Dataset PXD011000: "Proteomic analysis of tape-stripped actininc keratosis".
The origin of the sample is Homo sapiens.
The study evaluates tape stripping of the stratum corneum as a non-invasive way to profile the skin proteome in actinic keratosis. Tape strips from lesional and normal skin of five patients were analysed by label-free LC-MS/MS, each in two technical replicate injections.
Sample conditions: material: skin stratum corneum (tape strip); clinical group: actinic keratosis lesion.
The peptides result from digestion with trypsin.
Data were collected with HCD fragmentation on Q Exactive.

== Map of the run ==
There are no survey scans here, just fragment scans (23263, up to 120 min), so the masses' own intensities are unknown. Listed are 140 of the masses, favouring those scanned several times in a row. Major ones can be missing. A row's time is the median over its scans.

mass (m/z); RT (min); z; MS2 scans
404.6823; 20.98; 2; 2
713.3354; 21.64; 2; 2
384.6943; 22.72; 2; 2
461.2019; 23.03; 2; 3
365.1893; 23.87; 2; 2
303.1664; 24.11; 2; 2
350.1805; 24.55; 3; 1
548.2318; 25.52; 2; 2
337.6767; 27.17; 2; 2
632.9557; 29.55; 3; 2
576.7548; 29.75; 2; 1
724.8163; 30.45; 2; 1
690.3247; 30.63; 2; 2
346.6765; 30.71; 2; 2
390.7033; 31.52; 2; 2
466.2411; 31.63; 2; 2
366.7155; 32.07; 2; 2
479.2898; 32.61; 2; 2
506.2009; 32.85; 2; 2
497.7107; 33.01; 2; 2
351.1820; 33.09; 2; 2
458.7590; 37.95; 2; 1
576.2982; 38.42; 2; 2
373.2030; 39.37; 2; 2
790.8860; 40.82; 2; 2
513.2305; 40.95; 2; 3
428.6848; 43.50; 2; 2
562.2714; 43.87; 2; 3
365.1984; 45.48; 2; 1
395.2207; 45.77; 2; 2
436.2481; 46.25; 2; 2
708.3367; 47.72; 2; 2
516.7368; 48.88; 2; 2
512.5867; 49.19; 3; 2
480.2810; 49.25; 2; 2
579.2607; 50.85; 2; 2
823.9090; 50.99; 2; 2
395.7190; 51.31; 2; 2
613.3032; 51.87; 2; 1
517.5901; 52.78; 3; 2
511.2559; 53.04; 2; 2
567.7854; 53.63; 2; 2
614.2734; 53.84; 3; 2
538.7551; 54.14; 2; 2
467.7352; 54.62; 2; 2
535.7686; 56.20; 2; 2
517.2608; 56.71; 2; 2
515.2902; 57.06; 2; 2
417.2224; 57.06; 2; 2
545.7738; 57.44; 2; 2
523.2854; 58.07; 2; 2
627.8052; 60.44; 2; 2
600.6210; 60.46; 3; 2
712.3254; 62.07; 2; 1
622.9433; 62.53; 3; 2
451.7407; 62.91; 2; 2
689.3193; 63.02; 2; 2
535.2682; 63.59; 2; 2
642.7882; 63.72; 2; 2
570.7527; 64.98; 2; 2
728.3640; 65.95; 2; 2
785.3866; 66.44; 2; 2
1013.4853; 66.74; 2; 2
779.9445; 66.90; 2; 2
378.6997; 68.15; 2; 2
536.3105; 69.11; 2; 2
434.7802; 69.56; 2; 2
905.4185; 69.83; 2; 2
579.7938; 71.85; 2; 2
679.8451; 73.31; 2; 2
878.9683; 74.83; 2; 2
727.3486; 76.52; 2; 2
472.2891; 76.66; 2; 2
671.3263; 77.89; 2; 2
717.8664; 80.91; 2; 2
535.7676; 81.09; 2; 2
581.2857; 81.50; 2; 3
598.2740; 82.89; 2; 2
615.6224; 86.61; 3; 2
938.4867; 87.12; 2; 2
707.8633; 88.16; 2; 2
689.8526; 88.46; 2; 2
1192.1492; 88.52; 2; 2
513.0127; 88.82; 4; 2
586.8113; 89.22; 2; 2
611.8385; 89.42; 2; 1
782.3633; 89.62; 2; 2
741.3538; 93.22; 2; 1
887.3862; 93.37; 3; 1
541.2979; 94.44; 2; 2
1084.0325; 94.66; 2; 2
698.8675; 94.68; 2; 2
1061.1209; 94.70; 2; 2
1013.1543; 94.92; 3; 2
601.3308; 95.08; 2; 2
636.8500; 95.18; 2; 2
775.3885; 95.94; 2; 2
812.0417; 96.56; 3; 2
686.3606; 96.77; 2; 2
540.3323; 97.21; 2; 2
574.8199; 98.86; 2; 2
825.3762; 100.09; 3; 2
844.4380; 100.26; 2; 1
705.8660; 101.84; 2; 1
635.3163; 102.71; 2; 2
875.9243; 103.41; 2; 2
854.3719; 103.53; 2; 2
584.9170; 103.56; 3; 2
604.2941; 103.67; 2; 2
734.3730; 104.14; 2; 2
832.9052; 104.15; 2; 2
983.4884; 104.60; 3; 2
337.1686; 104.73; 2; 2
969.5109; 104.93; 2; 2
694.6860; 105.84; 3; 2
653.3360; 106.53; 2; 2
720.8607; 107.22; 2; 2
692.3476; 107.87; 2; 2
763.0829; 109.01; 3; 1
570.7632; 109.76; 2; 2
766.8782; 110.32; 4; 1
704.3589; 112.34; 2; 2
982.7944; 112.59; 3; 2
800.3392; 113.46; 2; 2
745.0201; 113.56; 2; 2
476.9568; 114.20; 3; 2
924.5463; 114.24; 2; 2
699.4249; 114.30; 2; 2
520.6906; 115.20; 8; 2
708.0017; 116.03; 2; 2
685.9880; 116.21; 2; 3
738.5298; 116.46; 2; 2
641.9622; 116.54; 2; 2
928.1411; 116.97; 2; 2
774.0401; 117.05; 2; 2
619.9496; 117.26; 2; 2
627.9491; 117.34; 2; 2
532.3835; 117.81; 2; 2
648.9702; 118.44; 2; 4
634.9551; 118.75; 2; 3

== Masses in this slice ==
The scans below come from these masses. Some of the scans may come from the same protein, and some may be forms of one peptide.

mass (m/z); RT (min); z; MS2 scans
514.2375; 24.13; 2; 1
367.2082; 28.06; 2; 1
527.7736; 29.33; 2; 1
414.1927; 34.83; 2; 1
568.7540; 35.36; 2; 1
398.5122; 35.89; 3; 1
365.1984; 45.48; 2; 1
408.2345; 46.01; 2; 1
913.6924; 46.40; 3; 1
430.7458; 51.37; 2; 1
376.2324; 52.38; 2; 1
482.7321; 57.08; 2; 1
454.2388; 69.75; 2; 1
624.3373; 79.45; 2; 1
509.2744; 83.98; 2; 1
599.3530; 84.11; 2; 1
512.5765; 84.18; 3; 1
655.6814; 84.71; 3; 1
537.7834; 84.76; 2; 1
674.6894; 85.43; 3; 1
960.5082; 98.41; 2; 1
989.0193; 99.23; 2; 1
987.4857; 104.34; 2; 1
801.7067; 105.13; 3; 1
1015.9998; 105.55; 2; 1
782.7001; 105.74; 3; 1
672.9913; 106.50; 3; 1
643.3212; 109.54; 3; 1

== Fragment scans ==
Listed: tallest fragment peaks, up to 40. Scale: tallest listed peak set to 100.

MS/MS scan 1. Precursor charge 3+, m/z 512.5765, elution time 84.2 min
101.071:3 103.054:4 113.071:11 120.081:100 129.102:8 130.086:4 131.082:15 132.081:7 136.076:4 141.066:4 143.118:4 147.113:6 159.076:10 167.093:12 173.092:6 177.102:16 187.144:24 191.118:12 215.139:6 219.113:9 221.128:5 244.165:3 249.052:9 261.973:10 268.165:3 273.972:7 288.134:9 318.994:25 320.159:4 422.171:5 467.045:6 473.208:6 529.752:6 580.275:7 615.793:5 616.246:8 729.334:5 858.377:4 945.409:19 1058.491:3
Candidates:
* GTFATLSELH(cam)C(cam)DK: 0.90
Identified fragments: 147.113 y1, 422.171 y3, 616.246 y4, 729.334 y5, 858.377 y6, 945.409 y7, 473.208 y7²⁺, 1058.491 y8, 529.752 y8²⁺, 580.275 y9²⁺, 615.793 y10²⁺, 159.076 b2, 129.102 y1-H2O, 130.086 y1-NH3, 141.066 b2-H2O, 288.134 b3-H2O, 131.082 a2, 173.092 AT internal, 187.144 TL-CO internal, 191.118 FA-CO internal, 215.139 TL internal, 219.113 FA internal, 320.159 TFA internal, 120.081 immonium F

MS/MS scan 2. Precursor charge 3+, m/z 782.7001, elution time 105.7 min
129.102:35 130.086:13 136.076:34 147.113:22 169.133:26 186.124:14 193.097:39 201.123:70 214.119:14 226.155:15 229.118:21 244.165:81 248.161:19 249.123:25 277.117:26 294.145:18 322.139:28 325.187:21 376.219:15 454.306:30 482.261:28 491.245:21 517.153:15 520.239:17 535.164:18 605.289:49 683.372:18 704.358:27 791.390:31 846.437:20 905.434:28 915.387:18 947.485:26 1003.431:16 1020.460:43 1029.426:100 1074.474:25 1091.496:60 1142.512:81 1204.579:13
Candidates:
* DLTDGHFENILADNSVNDQTK: 0.99
Identified fragments: 147.113 y1, 248.161 y2, 376.219 y3, 491.245 y4, 605.289 y5, 704.358 y6, 791.390 y7, 905.434 y8, 1020.460 y9, 1091.496 y10, 1204.579 y11, 229.118 b2, 915.387 b8, 1029.426 b9, 1142.512 b10, 129.102 y1-H2O, 130.086 y1-NH3, 294.145 y5-H2O²⁺, 1003.431 y9-NH3, 1074.474 y10-NH3, 201.123 a2, 186.124 VN-CO internal, 214.119 VN internal, 249.123 FE-CO internal, 277.117 FE internal

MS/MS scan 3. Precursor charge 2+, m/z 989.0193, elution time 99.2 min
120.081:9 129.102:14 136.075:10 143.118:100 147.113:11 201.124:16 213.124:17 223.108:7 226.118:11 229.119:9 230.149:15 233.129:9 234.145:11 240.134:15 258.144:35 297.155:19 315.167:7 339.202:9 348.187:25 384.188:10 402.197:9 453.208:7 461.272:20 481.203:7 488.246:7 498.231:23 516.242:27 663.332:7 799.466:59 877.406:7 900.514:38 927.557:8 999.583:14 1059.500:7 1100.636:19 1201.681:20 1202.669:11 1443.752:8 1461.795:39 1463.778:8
Candidates:
* (cam)-LSGSNPYTTVTPQIINSK: 0.70
Identified fragments: 147.113 y1, 234.145 y2, 348.187 y3, 461.272 y4, 799.466 y7, 900.514 y8, 999.583 y9, 1100.636 y10, 1201.681 y11, 1461.795 y13, 258.144 b2, 315.167 b3, 402.197 b4, 516.242 b5, 877.406 b8, 129.102 y1-H2O, 240.134 b2-H2O, 297.155 b3-H2O, 384.188 b4-H2O, 498.231 b5-H2O, 143.118 a1, 230.149 a2, 488.246 a5, 201.124 TV internal, 226.118 PQ internal, 339.202 PQI internal, 663.332 PYTTVT internal, 136.075 immonium Y

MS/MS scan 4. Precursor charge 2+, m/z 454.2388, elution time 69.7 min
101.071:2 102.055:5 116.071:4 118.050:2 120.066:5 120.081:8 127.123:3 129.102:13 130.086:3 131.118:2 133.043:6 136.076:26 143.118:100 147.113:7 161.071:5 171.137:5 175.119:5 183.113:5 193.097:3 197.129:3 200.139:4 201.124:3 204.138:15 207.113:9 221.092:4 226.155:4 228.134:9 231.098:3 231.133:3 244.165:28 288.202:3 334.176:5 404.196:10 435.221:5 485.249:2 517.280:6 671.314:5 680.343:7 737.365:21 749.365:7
Candidates:
* (cam)-IGYLC(cam)PK: 0.85
Identified fragments: 147.113 y1, 244.165 y2, 404.196 y3, 517.280 y4, 680.343 y5, 737.365 y6, 228.134 b2, 129.102 y1-H2O, 130.086 y1-NH3, 226.155 y2-H2O, 143.118 a1, 200.139 a2, 193.097 GY-CO internal, 221.092 GY internal, 334.176 GYL internal, 133.043 immonium C(cam), 136.076 immonium Y

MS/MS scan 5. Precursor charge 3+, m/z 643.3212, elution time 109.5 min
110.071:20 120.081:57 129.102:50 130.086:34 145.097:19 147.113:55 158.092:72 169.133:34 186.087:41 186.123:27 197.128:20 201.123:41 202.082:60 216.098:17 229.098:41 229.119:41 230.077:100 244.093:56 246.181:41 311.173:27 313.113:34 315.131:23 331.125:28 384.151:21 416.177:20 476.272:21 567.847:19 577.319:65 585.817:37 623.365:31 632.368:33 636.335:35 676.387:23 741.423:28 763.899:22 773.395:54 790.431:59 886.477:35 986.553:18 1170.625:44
Candidates:
* (cam)-GDTANEIGQVLHFENVK: 0.75
Identified fragments: 147.113 y1, 246.181 y2, 636.335 y5, 773.395 y6, 886.477 y7, 1170.625 y10, 585.817 y10²⁺, 763.899 y13²⁺, 230.077 b2, 331.125 b3, 129.102 y1-H2O, 130.086 y1-NH3, 313.113 b3-H2O, 384.151 b4-H2O, 202.082 a2, 158.092 AN-CO internal, 186.087 AN internal, 216.098 NE-CO internal, 244.093 NE internal, 315.131 ANE internal, 416.177 TANE internal, 110.071 immonium H, 120.081 immonium F

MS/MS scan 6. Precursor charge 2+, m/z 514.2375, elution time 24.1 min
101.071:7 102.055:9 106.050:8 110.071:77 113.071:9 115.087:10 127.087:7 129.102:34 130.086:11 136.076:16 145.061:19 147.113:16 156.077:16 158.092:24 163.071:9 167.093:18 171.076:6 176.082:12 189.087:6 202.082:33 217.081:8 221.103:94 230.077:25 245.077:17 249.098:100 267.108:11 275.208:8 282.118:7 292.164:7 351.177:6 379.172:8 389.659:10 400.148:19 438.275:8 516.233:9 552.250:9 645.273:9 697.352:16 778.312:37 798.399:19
Candidates:
* (cam)-GDTSGDYKK: 0.70
Identified fragments: 147.113 y1, 275.208 y2, 438.275 y3, 697.352 y6, 798.399 y7, 230.077 b2, 129.102 y1-H2O, 130.086 y1-NH3, 400.148 b4-H2O, 202.082 a2, 136.076 immonium Y

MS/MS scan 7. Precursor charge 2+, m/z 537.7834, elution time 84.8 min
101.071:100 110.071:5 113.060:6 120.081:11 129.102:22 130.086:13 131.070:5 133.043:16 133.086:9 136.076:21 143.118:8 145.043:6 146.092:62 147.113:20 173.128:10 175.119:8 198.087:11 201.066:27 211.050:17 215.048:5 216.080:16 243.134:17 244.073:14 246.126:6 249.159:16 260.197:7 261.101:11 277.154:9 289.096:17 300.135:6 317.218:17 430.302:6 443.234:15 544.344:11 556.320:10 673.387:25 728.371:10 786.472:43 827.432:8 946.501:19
Candidates:
* (cam)-AC(cam)LENLGLK: 0.85
Identified fragments: 147.113 y1, 260.197 y2, 317.218 y3, 430.302 y4, 544.344 y5, 673.387 y6, 786.472 y7, 946.501 y8, 289.096 b2, 129.102 y1-H2O, 130.086 y1-NH3, 101.071 a1, 261.101 a2, 243.134 LE internal, 133.043 immonium C(cam)

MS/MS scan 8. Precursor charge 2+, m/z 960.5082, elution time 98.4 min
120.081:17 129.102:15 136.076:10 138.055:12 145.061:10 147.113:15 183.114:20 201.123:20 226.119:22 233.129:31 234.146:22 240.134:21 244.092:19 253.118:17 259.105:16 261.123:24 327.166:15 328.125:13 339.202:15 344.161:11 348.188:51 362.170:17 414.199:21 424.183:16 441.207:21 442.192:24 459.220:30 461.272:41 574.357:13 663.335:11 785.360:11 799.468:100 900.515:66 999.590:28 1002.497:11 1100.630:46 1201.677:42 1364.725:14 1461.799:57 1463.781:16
Candidates:
* LSGSNPYTTVTPQIINSK: 0.99
Identified fragments: 147.113 y1, 234.146 y2, 348.188 y3, 461.272 y4, 574.357 y5, 799.468 y7, 900.515 y8, 999.590 y9, 1100.630 y10, 1201.677 y11, 1461.799 y13, 201.123 b2, 459.220 b5, 129.102 y1-H2O, 183.114 b2-H2O, 240.134 b3-H2O, 327.166 b4-H2O, 441.207 b5-H2O, 442.192 b5-NH3, 1002.497 b10-H2O, 145.061 SG internal, 226.119 PQ internal, 233.129 PY-CO internal, 259.105 GSN internal, 261.123 PY internal, 339.202 PQI internal, 344.161 PYT-H2O internal, 362.170 PYT internal, 663.335 PYTTVT internal, 136.076 immonium Y

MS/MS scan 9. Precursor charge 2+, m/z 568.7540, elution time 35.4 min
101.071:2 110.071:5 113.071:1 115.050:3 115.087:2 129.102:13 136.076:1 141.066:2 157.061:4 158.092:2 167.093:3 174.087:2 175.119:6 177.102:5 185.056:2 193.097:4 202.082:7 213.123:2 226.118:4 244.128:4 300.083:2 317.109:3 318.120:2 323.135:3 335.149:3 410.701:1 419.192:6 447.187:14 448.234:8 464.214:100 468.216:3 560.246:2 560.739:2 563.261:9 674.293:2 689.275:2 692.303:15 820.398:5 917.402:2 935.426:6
Candidates:
* SNDKEDLC(cam)R: 0.99
Identified fragments: 175.119 y1, 335.149 y2, 448.234 y3, 563.261 y4, 692.303 y5, 820.398 y6, 410.701 y6²⁺, 935.426 y7, 468.216 y7²⁺, 202.082 b2, 317.109 b3, 689.275 b6, 158.092 y1-NH3, 318.120 y2-NH3, 674.293 y5-H2O, 185.056 b2-NH3, 300.083 b3-NH3, 174.087 a2, 560.246 parent-NH3²⁺

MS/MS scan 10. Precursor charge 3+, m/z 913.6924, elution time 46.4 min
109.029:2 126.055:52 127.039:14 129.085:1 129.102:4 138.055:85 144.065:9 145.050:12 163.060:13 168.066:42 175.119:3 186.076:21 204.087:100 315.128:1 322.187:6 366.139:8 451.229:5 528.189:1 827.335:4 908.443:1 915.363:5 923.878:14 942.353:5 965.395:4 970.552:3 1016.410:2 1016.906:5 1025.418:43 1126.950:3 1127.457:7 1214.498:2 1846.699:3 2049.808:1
Candidates:
* SN(HexNAc2Hex3)GTGSESGKDTC(cam)DEFR: 0.90
Identified fragments: 175.119 y1, 322.187 y2, 451.229 y3, 827.335 y6, 942.353 y7, 1127.457 y9, 1214.498 y10, 138.055 oxonium HexNAc fragment, 144.065 oxonium HexNAc fragment, 168.066 oxonium HexNAc-2H2O, 186.076 oxonium HexNAc-H2O, 204.087 oxonium HexNAc, 366.139 oxonium HexHexNAc, 528.189 oxonium Hex2HexNAc, 923.878 Y0²⁺, 1025.418 Y1²⁺, 1126.950 Y2²⁺, 2049.808 Y1

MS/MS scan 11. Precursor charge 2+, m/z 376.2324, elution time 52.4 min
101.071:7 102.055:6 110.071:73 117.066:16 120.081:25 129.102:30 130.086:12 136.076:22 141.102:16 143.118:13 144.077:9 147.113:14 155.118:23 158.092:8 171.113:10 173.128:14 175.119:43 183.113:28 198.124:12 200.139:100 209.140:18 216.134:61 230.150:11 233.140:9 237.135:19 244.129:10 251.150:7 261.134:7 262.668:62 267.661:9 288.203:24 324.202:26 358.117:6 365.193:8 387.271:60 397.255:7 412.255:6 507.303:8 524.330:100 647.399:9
Candidates:
* AGVHVRI: 0.75
Identified fragments: 288.203 y2, 387.271 y3, 524.330 y4, 262.668 y4²⁺, 365.193 b4, 507.303 y4-NH3, 101.071 a2, 200.139 a3, 209.140 VH-CO internal, 237.135 VH internal, 110.071 immonium H

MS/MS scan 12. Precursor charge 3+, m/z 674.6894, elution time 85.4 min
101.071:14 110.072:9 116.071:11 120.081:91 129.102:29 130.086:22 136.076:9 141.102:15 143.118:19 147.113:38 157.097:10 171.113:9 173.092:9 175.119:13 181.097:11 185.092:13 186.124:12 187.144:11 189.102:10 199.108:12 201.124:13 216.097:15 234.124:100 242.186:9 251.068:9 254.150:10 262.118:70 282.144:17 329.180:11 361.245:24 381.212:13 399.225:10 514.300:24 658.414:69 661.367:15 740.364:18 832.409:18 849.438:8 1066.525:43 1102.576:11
Candidates:
* (cam)-KSQIFSTASDNQPTVTIK: 0.35
Identified fragments: 147.113 y1, 361.245 y3, 658.414 y6, 1102.576 y10, 186.124 b1, 514.300 b4, 661.367 b5, 129.102 y1-H2O, 130.086 y1-NH3, 242.186 y2-H2O, 329.180 SQI internal, 399.225 PTVT internal, 101.071 immonium Q, 120.081 immonium F

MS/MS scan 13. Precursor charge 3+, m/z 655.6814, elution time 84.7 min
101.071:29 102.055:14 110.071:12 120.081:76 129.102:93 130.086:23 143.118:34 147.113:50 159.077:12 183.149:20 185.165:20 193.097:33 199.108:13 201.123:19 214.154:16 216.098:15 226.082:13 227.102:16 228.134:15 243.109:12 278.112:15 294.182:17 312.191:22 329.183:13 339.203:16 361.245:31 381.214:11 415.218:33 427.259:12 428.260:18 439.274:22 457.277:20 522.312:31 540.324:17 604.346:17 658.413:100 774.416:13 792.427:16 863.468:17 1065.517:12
Candidates:
* KSQIFSTASDNQPTVTIK: 0.90
Identified fragments: 147.113 y1, 361.245 y3, 658.413 y6, 457.277 b4, 604.346 b5, 792.427 b7, 863.468 b8, 1065.517 b10, 129.102 y1-H2O, 130.086 y1-NH3, 199.108 b2-NH3, 774.416 b7-H2O, 159.077 AS internal, 201.123 TV internal, 216.098 SQ internal, 243.109 NQ internal, 329.183 SQI internal, 101.071 immonium Q, 120.081 immonium F

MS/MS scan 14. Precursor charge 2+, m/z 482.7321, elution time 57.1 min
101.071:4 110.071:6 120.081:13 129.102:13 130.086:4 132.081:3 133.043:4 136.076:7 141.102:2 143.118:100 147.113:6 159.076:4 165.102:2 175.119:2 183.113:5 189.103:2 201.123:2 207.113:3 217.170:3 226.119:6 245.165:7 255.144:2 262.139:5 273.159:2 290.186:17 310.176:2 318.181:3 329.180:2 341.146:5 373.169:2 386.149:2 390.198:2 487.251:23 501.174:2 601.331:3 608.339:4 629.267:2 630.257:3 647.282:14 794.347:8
Candidates:
* (cam)-LFC(cam)PQDK: 0.85
Identified fragments: 147.113 y1, 262.139 y2, 390.198 y3, 487.251 y4, 647.282 y5, 794.347 y6, 318.181 b2, 129.102 y1-H2O, 130.086 y1-NH3, 373.169 y3-NH3, 629.267 y5-H2O, 630.257 y5-NH3, 143.118 a1, 290.186 a2, 226.119 PQ internal, 341.146 PQD internal, 386.149 C(cam)PQ internal, 501.174 C(cam)PQD internal, 101.071 immonium Q, 120.081 immonium F, 133.043 immonium C(cam)

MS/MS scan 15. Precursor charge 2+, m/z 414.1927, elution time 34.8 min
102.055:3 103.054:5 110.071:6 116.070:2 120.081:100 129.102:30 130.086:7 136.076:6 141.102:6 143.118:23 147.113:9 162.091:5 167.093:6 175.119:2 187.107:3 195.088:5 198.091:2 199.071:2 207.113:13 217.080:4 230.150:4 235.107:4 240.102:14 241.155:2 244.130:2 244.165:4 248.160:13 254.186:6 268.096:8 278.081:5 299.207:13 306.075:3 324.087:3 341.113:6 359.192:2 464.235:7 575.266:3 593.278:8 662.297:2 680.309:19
Candidates:
* FSESETK: 0.99
Identified fragments: 147.113 y1, 248.160 y2, 464.235 y4, 593.278 y5, 680.309 y6, 235.107 b2, 129.102 y1-H2O, 130.086 y1-NH3, 230.150 y2-H2O, 359.192 y3-H2O, 575.266 y5-H2O, 662.297 y6-H2O, 207.113 a2, 199.071 SE-H2O internal, 217.080 SE internal, 102.055 immonium E, 120.081 immonium F

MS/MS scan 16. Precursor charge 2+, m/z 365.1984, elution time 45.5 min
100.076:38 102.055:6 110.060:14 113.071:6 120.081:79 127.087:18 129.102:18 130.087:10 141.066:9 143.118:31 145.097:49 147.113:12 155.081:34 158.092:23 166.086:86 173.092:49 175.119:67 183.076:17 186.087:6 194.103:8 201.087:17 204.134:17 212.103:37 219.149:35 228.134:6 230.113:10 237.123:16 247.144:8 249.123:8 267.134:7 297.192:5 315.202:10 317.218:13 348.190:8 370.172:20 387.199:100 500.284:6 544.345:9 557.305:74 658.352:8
Candidates:
* ATGIPDR: 0.99
Identified fragments: 175.119 y1, 387.199 y3, 500.284 y4, 557.305 y5, 658.352 y6, 173.092 b2, 230.113 b3, 158.092 y1-NH3, 370.172 y3-NH3, 155.081 b2-H2O, 212.103 b3-H2O, 145.097 a2

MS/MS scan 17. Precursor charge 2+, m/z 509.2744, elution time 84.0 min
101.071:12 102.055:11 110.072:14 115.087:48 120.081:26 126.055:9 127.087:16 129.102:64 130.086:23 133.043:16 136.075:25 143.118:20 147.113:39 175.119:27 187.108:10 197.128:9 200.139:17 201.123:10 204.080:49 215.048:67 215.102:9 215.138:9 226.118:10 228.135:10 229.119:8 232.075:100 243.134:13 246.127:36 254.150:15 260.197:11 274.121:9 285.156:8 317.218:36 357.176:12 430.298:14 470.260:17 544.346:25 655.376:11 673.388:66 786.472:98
Against scan 7, this peptide measures about 57.02 Da lighter. Shared peaks include scan 7's y1, y2, y3, y4, y5, y6 and y7. Moved by the same mass: scan 7's b2 to 232.075.
Candidates:
* AC(cam)LENLGLK: 0.99
Identified fragments: 147.113 y1, 260.197 y2, 317.218 y3, 430.298 y4, 544.346 y5, 673.388 y6, 786.472 y7, 232.075 b2, 129.102 y1-H2O, 130.086 y1-NH3, 655.376 y6-H2O, 204.080 a2, 200.139 NL-CO internal, 215.138 LE-CO internal, 228.135 NL internal, 243.134 LE internal, 246.127 C(cam)L-CO internal, 274.121 C(cam)L internal, 285.156 NLG internal, 357.176 LEN internal, 470.260 LENL internal, 102.055 immonium E, 133.043 immonium C(cam)

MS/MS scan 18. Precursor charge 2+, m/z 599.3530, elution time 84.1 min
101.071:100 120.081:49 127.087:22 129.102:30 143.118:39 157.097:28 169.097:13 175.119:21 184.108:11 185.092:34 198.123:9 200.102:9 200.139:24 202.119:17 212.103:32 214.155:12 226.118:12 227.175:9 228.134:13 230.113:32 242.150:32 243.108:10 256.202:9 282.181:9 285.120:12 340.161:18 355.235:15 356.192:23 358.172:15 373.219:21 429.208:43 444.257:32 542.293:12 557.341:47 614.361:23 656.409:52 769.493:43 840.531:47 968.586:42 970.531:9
Candidates:
* (cam)-ATQALVLAPTR: 0.70
Identified fragments: 175.119 y1, 373.219 y3, 444.257 y4, 557.341 y5, 656.409 y6, 769.493 y7, 840.531 y8, 968.586 y9, 230.113 b2, 358.172 b3, 429.208 b4, 542.293 b5, 356.192 y3-NH3, 212.103 b2-H2O, 340.161 b3-H2O, 101.071 a1, 202.119 a2, 169.097 AP internal, 200.102 QA internal, 282.181 LAP internal

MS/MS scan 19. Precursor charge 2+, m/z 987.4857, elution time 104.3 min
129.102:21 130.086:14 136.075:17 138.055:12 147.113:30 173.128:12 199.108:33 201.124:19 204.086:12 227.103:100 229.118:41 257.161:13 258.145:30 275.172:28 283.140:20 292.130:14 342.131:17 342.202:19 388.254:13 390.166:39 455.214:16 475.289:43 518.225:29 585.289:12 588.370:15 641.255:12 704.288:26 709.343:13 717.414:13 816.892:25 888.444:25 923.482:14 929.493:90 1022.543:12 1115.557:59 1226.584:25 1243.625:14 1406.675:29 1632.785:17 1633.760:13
Candidates:
* IDLPEYQGEPDEISIQK: 0.99
Identified fragments: 147.113 y1, 275.172 y2, 388.254 y3, 475.289 y4, 588.370 y5, 717.414 y6, 929.493 y8, 1115.557 y10, 1243.625 y11, 1406.675 y12, 1632.785 y14, 816.892 y14²⁺, 229.118 b2, 342.202 b3, 129.102 y1-H2O, 130.086 y1-NH3, 257.161 y2-H2O, 258.145 y2-NH3, 1226.584 y11-NH3, 201.124 a2, 199.108 PE-CO internal, 227.103 PE internal, 292.130 YQ internal, 342.131 EPD internal, 390.166 PEY internal, 455.214 DLPE internal, 518.225 PEYQ internal, 704.288 PEYQGE internal, 136.075 immonium Y

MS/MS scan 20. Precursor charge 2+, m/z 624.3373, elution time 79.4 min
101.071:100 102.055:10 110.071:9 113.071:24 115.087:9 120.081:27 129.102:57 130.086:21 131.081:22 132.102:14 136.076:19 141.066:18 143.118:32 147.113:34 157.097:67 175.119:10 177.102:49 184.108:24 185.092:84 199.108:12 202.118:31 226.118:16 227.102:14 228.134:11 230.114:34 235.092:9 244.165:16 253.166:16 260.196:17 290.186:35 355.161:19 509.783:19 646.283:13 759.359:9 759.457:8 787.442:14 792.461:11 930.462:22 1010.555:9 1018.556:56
Candidates:
* (cam)-ATPEQYQILK: 0.35
Identified fragments: 147.113 y1, 260.196 y2, 792.461 y6, 1018.556 y8, 509.783 y8²⁺, 230.114 b2, 129.102 y1-H2O, 130.086 y1-NH3, 101.071 a1, 202.118 a2, 355.161 PEQ internal, 646.283 PEQYQ internal, 102.055 immonium E, 136.076 immonium Y

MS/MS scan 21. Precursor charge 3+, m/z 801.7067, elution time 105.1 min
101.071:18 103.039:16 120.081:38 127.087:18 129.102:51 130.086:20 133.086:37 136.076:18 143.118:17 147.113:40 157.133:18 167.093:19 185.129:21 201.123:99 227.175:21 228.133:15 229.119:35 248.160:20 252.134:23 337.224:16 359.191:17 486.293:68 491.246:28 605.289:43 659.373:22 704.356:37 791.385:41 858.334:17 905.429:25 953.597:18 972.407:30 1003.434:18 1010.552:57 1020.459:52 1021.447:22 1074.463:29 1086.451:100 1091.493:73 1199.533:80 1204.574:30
Compared with scan 2, the neutral mass is about 57.02 Da heavier. Recurring here: that scan's y4, y5, y6, y7, y8, y9, y10 and y11. Shifted by that mass: that scan's b8 to 972.407, b9 to 1086.451, b10 to 1199.533.
Candidates:
* DLTDGH(cam)FENILADNSVNDQTK: 0.55
* DLTDGHFE(cam)NILADNSVNDQTK: 0.10
* DLTD(cam)GHFENILADNSVNDQTK: 0.05
Identified fragments for the first candidate: 147.113 y1, 248.160 y2, 491.246 y4, 605.289 y5, 704.356 y6, 791.385 y7, 905.429 y8, 1020.459 y9, 1091.493 y10, 1204.574 y11, 229.119 b2, 972.407 b8, 1086.451 b9, 1199.533 b10, 129.102 y1-H2O, 130.086 y1-NH3, 359.191 y3-NH3, 1003.434 y9-NH3, 1074.463 y10-NH3, 201.123 a2, 157.133 LA-CO internal, 185.129 LA internal, 227.175 IL internal, 228.133 NI internal, 101.071 immonium Q, 120.081 immonium F

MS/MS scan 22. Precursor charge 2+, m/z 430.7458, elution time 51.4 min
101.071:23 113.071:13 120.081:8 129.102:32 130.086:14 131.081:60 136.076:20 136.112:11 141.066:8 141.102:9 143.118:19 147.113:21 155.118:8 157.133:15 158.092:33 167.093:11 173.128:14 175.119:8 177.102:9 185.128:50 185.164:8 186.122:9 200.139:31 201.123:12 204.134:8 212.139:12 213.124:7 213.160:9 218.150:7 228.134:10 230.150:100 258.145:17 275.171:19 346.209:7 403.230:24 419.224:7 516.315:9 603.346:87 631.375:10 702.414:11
Candidates:
* (cam)-TVSLGAGAK: 0.80
Identified fragments: 147.113 y1, 218.150 y2, 275.171 y3, 346.209 y4, 403.230 y5, 516.315 y6, 603.346 y7, 702.414 y8, 258.145 b2, 129.102 y1-H2O, 130.086 y1-NH3, 200.139 y2-H2O, 201.123 y2-NH3, 131.081 a1, 230.150 a2

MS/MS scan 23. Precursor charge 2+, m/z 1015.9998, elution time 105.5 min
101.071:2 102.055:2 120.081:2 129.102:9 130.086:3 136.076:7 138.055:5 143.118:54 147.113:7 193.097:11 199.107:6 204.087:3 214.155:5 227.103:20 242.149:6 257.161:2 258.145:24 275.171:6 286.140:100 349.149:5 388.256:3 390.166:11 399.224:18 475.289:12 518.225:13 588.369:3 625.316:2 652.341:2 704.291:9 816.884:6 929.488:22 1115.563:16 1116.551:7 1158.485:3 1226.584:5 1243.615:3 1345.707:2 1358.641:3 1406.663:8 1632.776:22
Against scan 19, the neutral mass is about 57.03 Da heavier. Shared peaks include scan 19's y4, y5, y8, y10, y11, y12, y14 and y14²⁺. Moved by the same mass: that scan's b2 to 286.140, b3 to 399.224.
Candidates:
* (cam)-IDLPEYQGEPDEISIQK: 0.70
Identified fragments: 147.113 y1, 275.171 y2, 388.256 y3, 475.289 y4, 588.369 y5, 929.488 y8, 1115.563 y10, 1243.615 y11, 1406.663 y12, 1632.776 y14, 816.884 y14²⁺, 286.140 b2, 399.224 b3, 625.316 b5, 129.102 y1-H2O, 130.086 y1-NH3, 257.161 y2-H2O, 1226.584 y11-NH3, 143.118 a1, 258.145 a2, 199.107 PE-CO internal, 214.155 IQ-CO internal, 227.103 PE internal, 242.149 IQ internal, 349.149 YQG internal, 390.166 PEY internal, 518.225 PEYQ internal, 704.291 PEYQGE internal, 101.071 immonium Q, 102.055 immonium E, 136.076 immonium Y

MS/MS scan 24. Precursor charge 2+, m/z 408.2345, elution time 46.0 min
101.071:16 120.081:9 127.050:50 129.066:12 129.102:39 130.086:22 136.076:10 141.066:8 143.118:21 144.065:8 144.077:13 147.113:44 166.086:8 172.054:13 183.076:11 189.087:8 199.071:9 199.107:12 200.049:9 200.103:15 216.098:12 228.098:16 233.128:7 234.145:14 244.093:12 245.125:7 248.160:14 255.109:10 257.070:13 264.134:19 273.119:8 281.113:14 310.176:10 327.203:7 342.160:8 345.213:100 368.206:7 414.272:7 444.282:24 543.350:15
Candidates:
* (cam)-NTVVPTK: 0.75
Identified fragments: 147.113 y1, 248.160 y2, 345.213 y3, 444.282 y4, 543.350 y5, 273.119 b2, 129.102 y1-H2O, 130.086 y1-NH3, 327.203 y3-H2O, 255.109 b2-H2O, 144.077 a1, 245.125 a2, 199.107 PT internal

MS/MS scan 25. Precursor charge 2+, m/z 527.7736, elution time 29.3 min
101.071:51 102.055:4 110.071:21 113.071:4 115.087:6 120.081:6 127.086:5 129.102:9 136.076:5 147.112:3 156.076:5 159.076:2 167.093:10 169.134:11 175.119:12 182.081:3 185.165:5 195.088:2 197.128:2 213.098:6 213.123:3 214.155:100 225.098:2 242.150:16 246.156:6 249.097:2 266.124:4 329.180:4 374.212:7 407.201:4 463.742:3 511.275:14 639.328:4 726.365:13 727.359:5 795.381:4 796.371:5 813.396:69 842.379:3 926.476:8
Candidates:
* (cam)-ALSSQHQAR: 0.75
Identified fragments: 175.119 y1, 246.156 y2, 374.212 y3, 511.275 y4, 639.328 y5, 726.365 y6, 813.396 y7, 407.201 y7²⁺, 926.476 y8, 463.742 y8²⁺, 242.150 b2, 329.180 b3, 795.381 y7-H2O, 796.371 y7-NH3, 101.071 a1, 214.155 a2, 266.124 QH internal, 110.071 immonium H

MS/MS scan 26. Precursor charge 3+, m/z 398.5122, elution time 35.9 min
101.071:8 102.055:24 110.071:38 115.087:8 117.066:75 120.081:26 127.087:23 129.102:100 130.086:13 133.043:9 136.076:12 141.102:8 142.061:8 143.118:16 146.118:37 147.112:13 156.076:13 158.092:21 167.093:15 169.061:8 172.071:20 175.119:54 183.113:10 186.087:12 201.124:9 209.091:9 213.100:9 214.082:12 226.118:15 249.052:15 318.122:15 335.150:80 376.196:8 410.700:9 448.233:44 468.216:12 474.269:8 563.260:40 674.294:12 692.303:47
Compared with scan 9, the neutral mass is about 57.02 Da heavier. The peaks in common include that scan's y1, y2, y3, y4, y5, y6²⁺ and y7²⁺.
Candidates:
* (cam)-SNDKEDLC(cam)R: 0.75
Identified fragments: 175.119 y1, 335.150 y2, 448.233 y3, 563.260 y4, 692.303 y5, 410.700 y6²⁺, 468.216 y7²⁺, 158.092 y1-NH3, 318.122 y2-NH3, 674.294 y5-H2O, 117.066 a1, 102.055 immonium E, 133.043 immonium C(cam)

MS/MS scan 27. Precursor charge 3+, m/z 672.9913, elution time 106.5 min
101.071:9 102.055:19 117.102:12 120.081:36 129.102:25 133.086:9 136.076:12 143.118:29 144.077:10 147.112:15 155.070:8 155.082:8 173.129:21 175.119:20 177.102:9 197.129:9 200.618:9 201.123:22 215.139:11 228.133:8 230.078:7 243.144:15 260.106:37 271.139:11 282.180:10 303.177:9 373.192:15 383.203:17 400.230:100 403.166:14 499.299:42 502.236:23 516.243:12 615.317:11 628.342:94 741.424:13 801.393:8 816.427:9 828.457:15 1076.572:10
Candidates:
* VC(cam)LEITEDGGDSIEVPGAR: 0.99
Identified fragments: 175.119 y1, 303.177 y3, 400.230 y4, 200.618 y4²⁺, 499.299 y5, 628.342 y6, 741.424 y7, 828.457 y8, 260.106 b2, 373.192 b3, 502.236 b4, 615.317 b5, 383.203 y4-NH3, 155.082 PG internal, 173.129 SI-CO internal, 197.129 VP internal, 201.123 SI internal, 215.139 IT internal, 230.078 DGG internal, 403.166 C(cam)LE internal, 102.055 immonium E

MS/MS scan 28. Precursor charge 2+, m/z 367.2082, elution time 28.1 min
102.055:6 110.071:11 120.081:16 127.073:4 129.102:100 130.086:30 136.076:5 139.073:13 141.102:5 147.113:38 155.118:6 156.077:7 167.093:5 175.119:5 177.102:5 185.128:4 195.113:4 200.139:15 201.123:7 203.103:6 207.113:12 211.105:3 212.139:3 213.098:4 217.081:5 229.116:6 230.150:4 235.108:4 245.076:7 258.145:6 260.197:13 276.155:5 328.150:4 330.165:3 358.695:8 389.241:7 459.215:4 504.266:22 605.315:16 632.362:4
Candidates:
* TGVSLEK: 0.80
* TVTVGEK: 0.15
Identified fragments for the first candidate: 147.113 y1, 276.155 y2, 389.241 y3, 632.362 y6, 258.145 b3, 129.102 y1-H2O, 130.086 y1-NH3, 230.150 a3, 358.695 parent-NH3²⁺, 330.165 SLE internal, 102.055 immonium E

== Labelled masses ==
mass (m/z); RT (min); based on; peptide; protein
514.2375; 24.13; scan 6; (cam)-GDTSGDYKK (uncertain); ANXA5, if the peptide is right
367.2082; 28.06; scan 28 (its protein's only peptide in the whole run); TGVSLEK (uncertain); DENND5A, if the peptide is right (rests on one peptide)
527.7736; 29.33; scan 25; (cam)-ALSSQHQAR (uncertain); HSPA5, if the peptide is right
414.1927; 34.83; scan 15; FSESETK; SERPINB5
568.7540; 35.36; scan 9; SNDKEDLC(cam)R; SPINK5
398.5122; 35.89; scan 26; (cam)-SNDKEDLC(cam)R (uncertain); SPINK5, if the peptide is right
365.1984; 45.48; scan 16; ATGIPDR; IGKV3-20 (or a close relative)
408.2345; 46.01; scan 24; (cam)-NTVVPTK (uncertain); HSPA5, if the peptide is right
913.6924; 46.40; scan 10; SN(HexNAc2Hex3)GTGSESGKDTC(cam)DEFR; SPINK5
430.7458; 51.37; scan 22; (cam)-TVSLGAGAK (uncertain); NPM1, if the peptide is right
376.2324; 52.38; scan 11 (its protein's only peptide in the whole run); AGVHVRI (uncertain); CKMT2, if the peptide is right (rests on one peptide)
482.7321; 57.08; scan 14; (cam)-LFC(cam)PQDK; SPINK5
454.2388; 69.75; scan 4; (cam)-IGYLC(cam)PK; SPINK5
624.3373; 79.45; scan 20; (cam)-ATPEQYQILK (only a guess); FDPS, if the peptide is right
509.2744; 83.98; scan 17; AC(cam)LENLGLK; SERPINB5
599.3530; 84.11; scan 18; (cam)-ATQALVLAPTR (uncertain); EIF4A1, if the peptide is right
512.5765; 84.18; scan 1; GTFATLSELH(cam)C(cam)DK; HBB (or a close relative)
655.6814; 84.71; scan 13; KSQIFSTASDNQPTVTIK; HSPA5
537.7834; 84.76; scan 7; (cam)-AC(cam)LENLGLK; SERPINB5
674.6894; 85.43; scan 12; (cam)-KSQIFSTASDNQPTVTIK (only a guess); HSPA5, if the peptide is right
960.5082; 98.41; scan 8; LSGSNPYTTVTPQIINSK; ACTN4
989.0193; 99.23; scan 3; (cam)-LSGSNPYTTVTPQIINSK (uncertain); ACTN4, if the peptide is right
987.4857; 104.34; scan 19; IDLPEYQGEPDEISIQK; ITPA
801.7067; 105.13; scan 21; DLTDGH(cam)FENILADNSVNDQTK (uncertain); SERPINB5, if the peptide is right
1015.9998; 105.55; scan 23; (cam)-IDLPEYQGEPDEISIQK (uncertain); ITPA, if the peptide is right
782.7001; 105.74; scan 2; DLTDGHFENILADNSVNDQTK; SERPINB5
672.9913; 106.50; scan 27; VC(cam)LEITEDGGDSIEVPGAR; SERPINB5
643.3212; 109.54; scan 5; (cam)-GDTANEIGQVLHFENVK (uncertain); SERPINB5, if the peptide is right

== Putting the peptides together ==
- Scans 2, 7, 15, 17 and 27: 4 peptides of Serpin B5 (SERPINB5, P36952). These scans cover residues 138-158, 175-181, 286-294 and 322-340 of its 375 residues. Scans 5 and 21 may belong here too.
- Scans 4, 9, 10 and 14: 4 peptides of Serine protease inhibitor Kazal-type 5 (SPINK5, Q9NQ38). These scans cover residues 42-48, 762-778, 842-850 and 1002-1008 of its 1064 residues. Scan 26 may belong here too.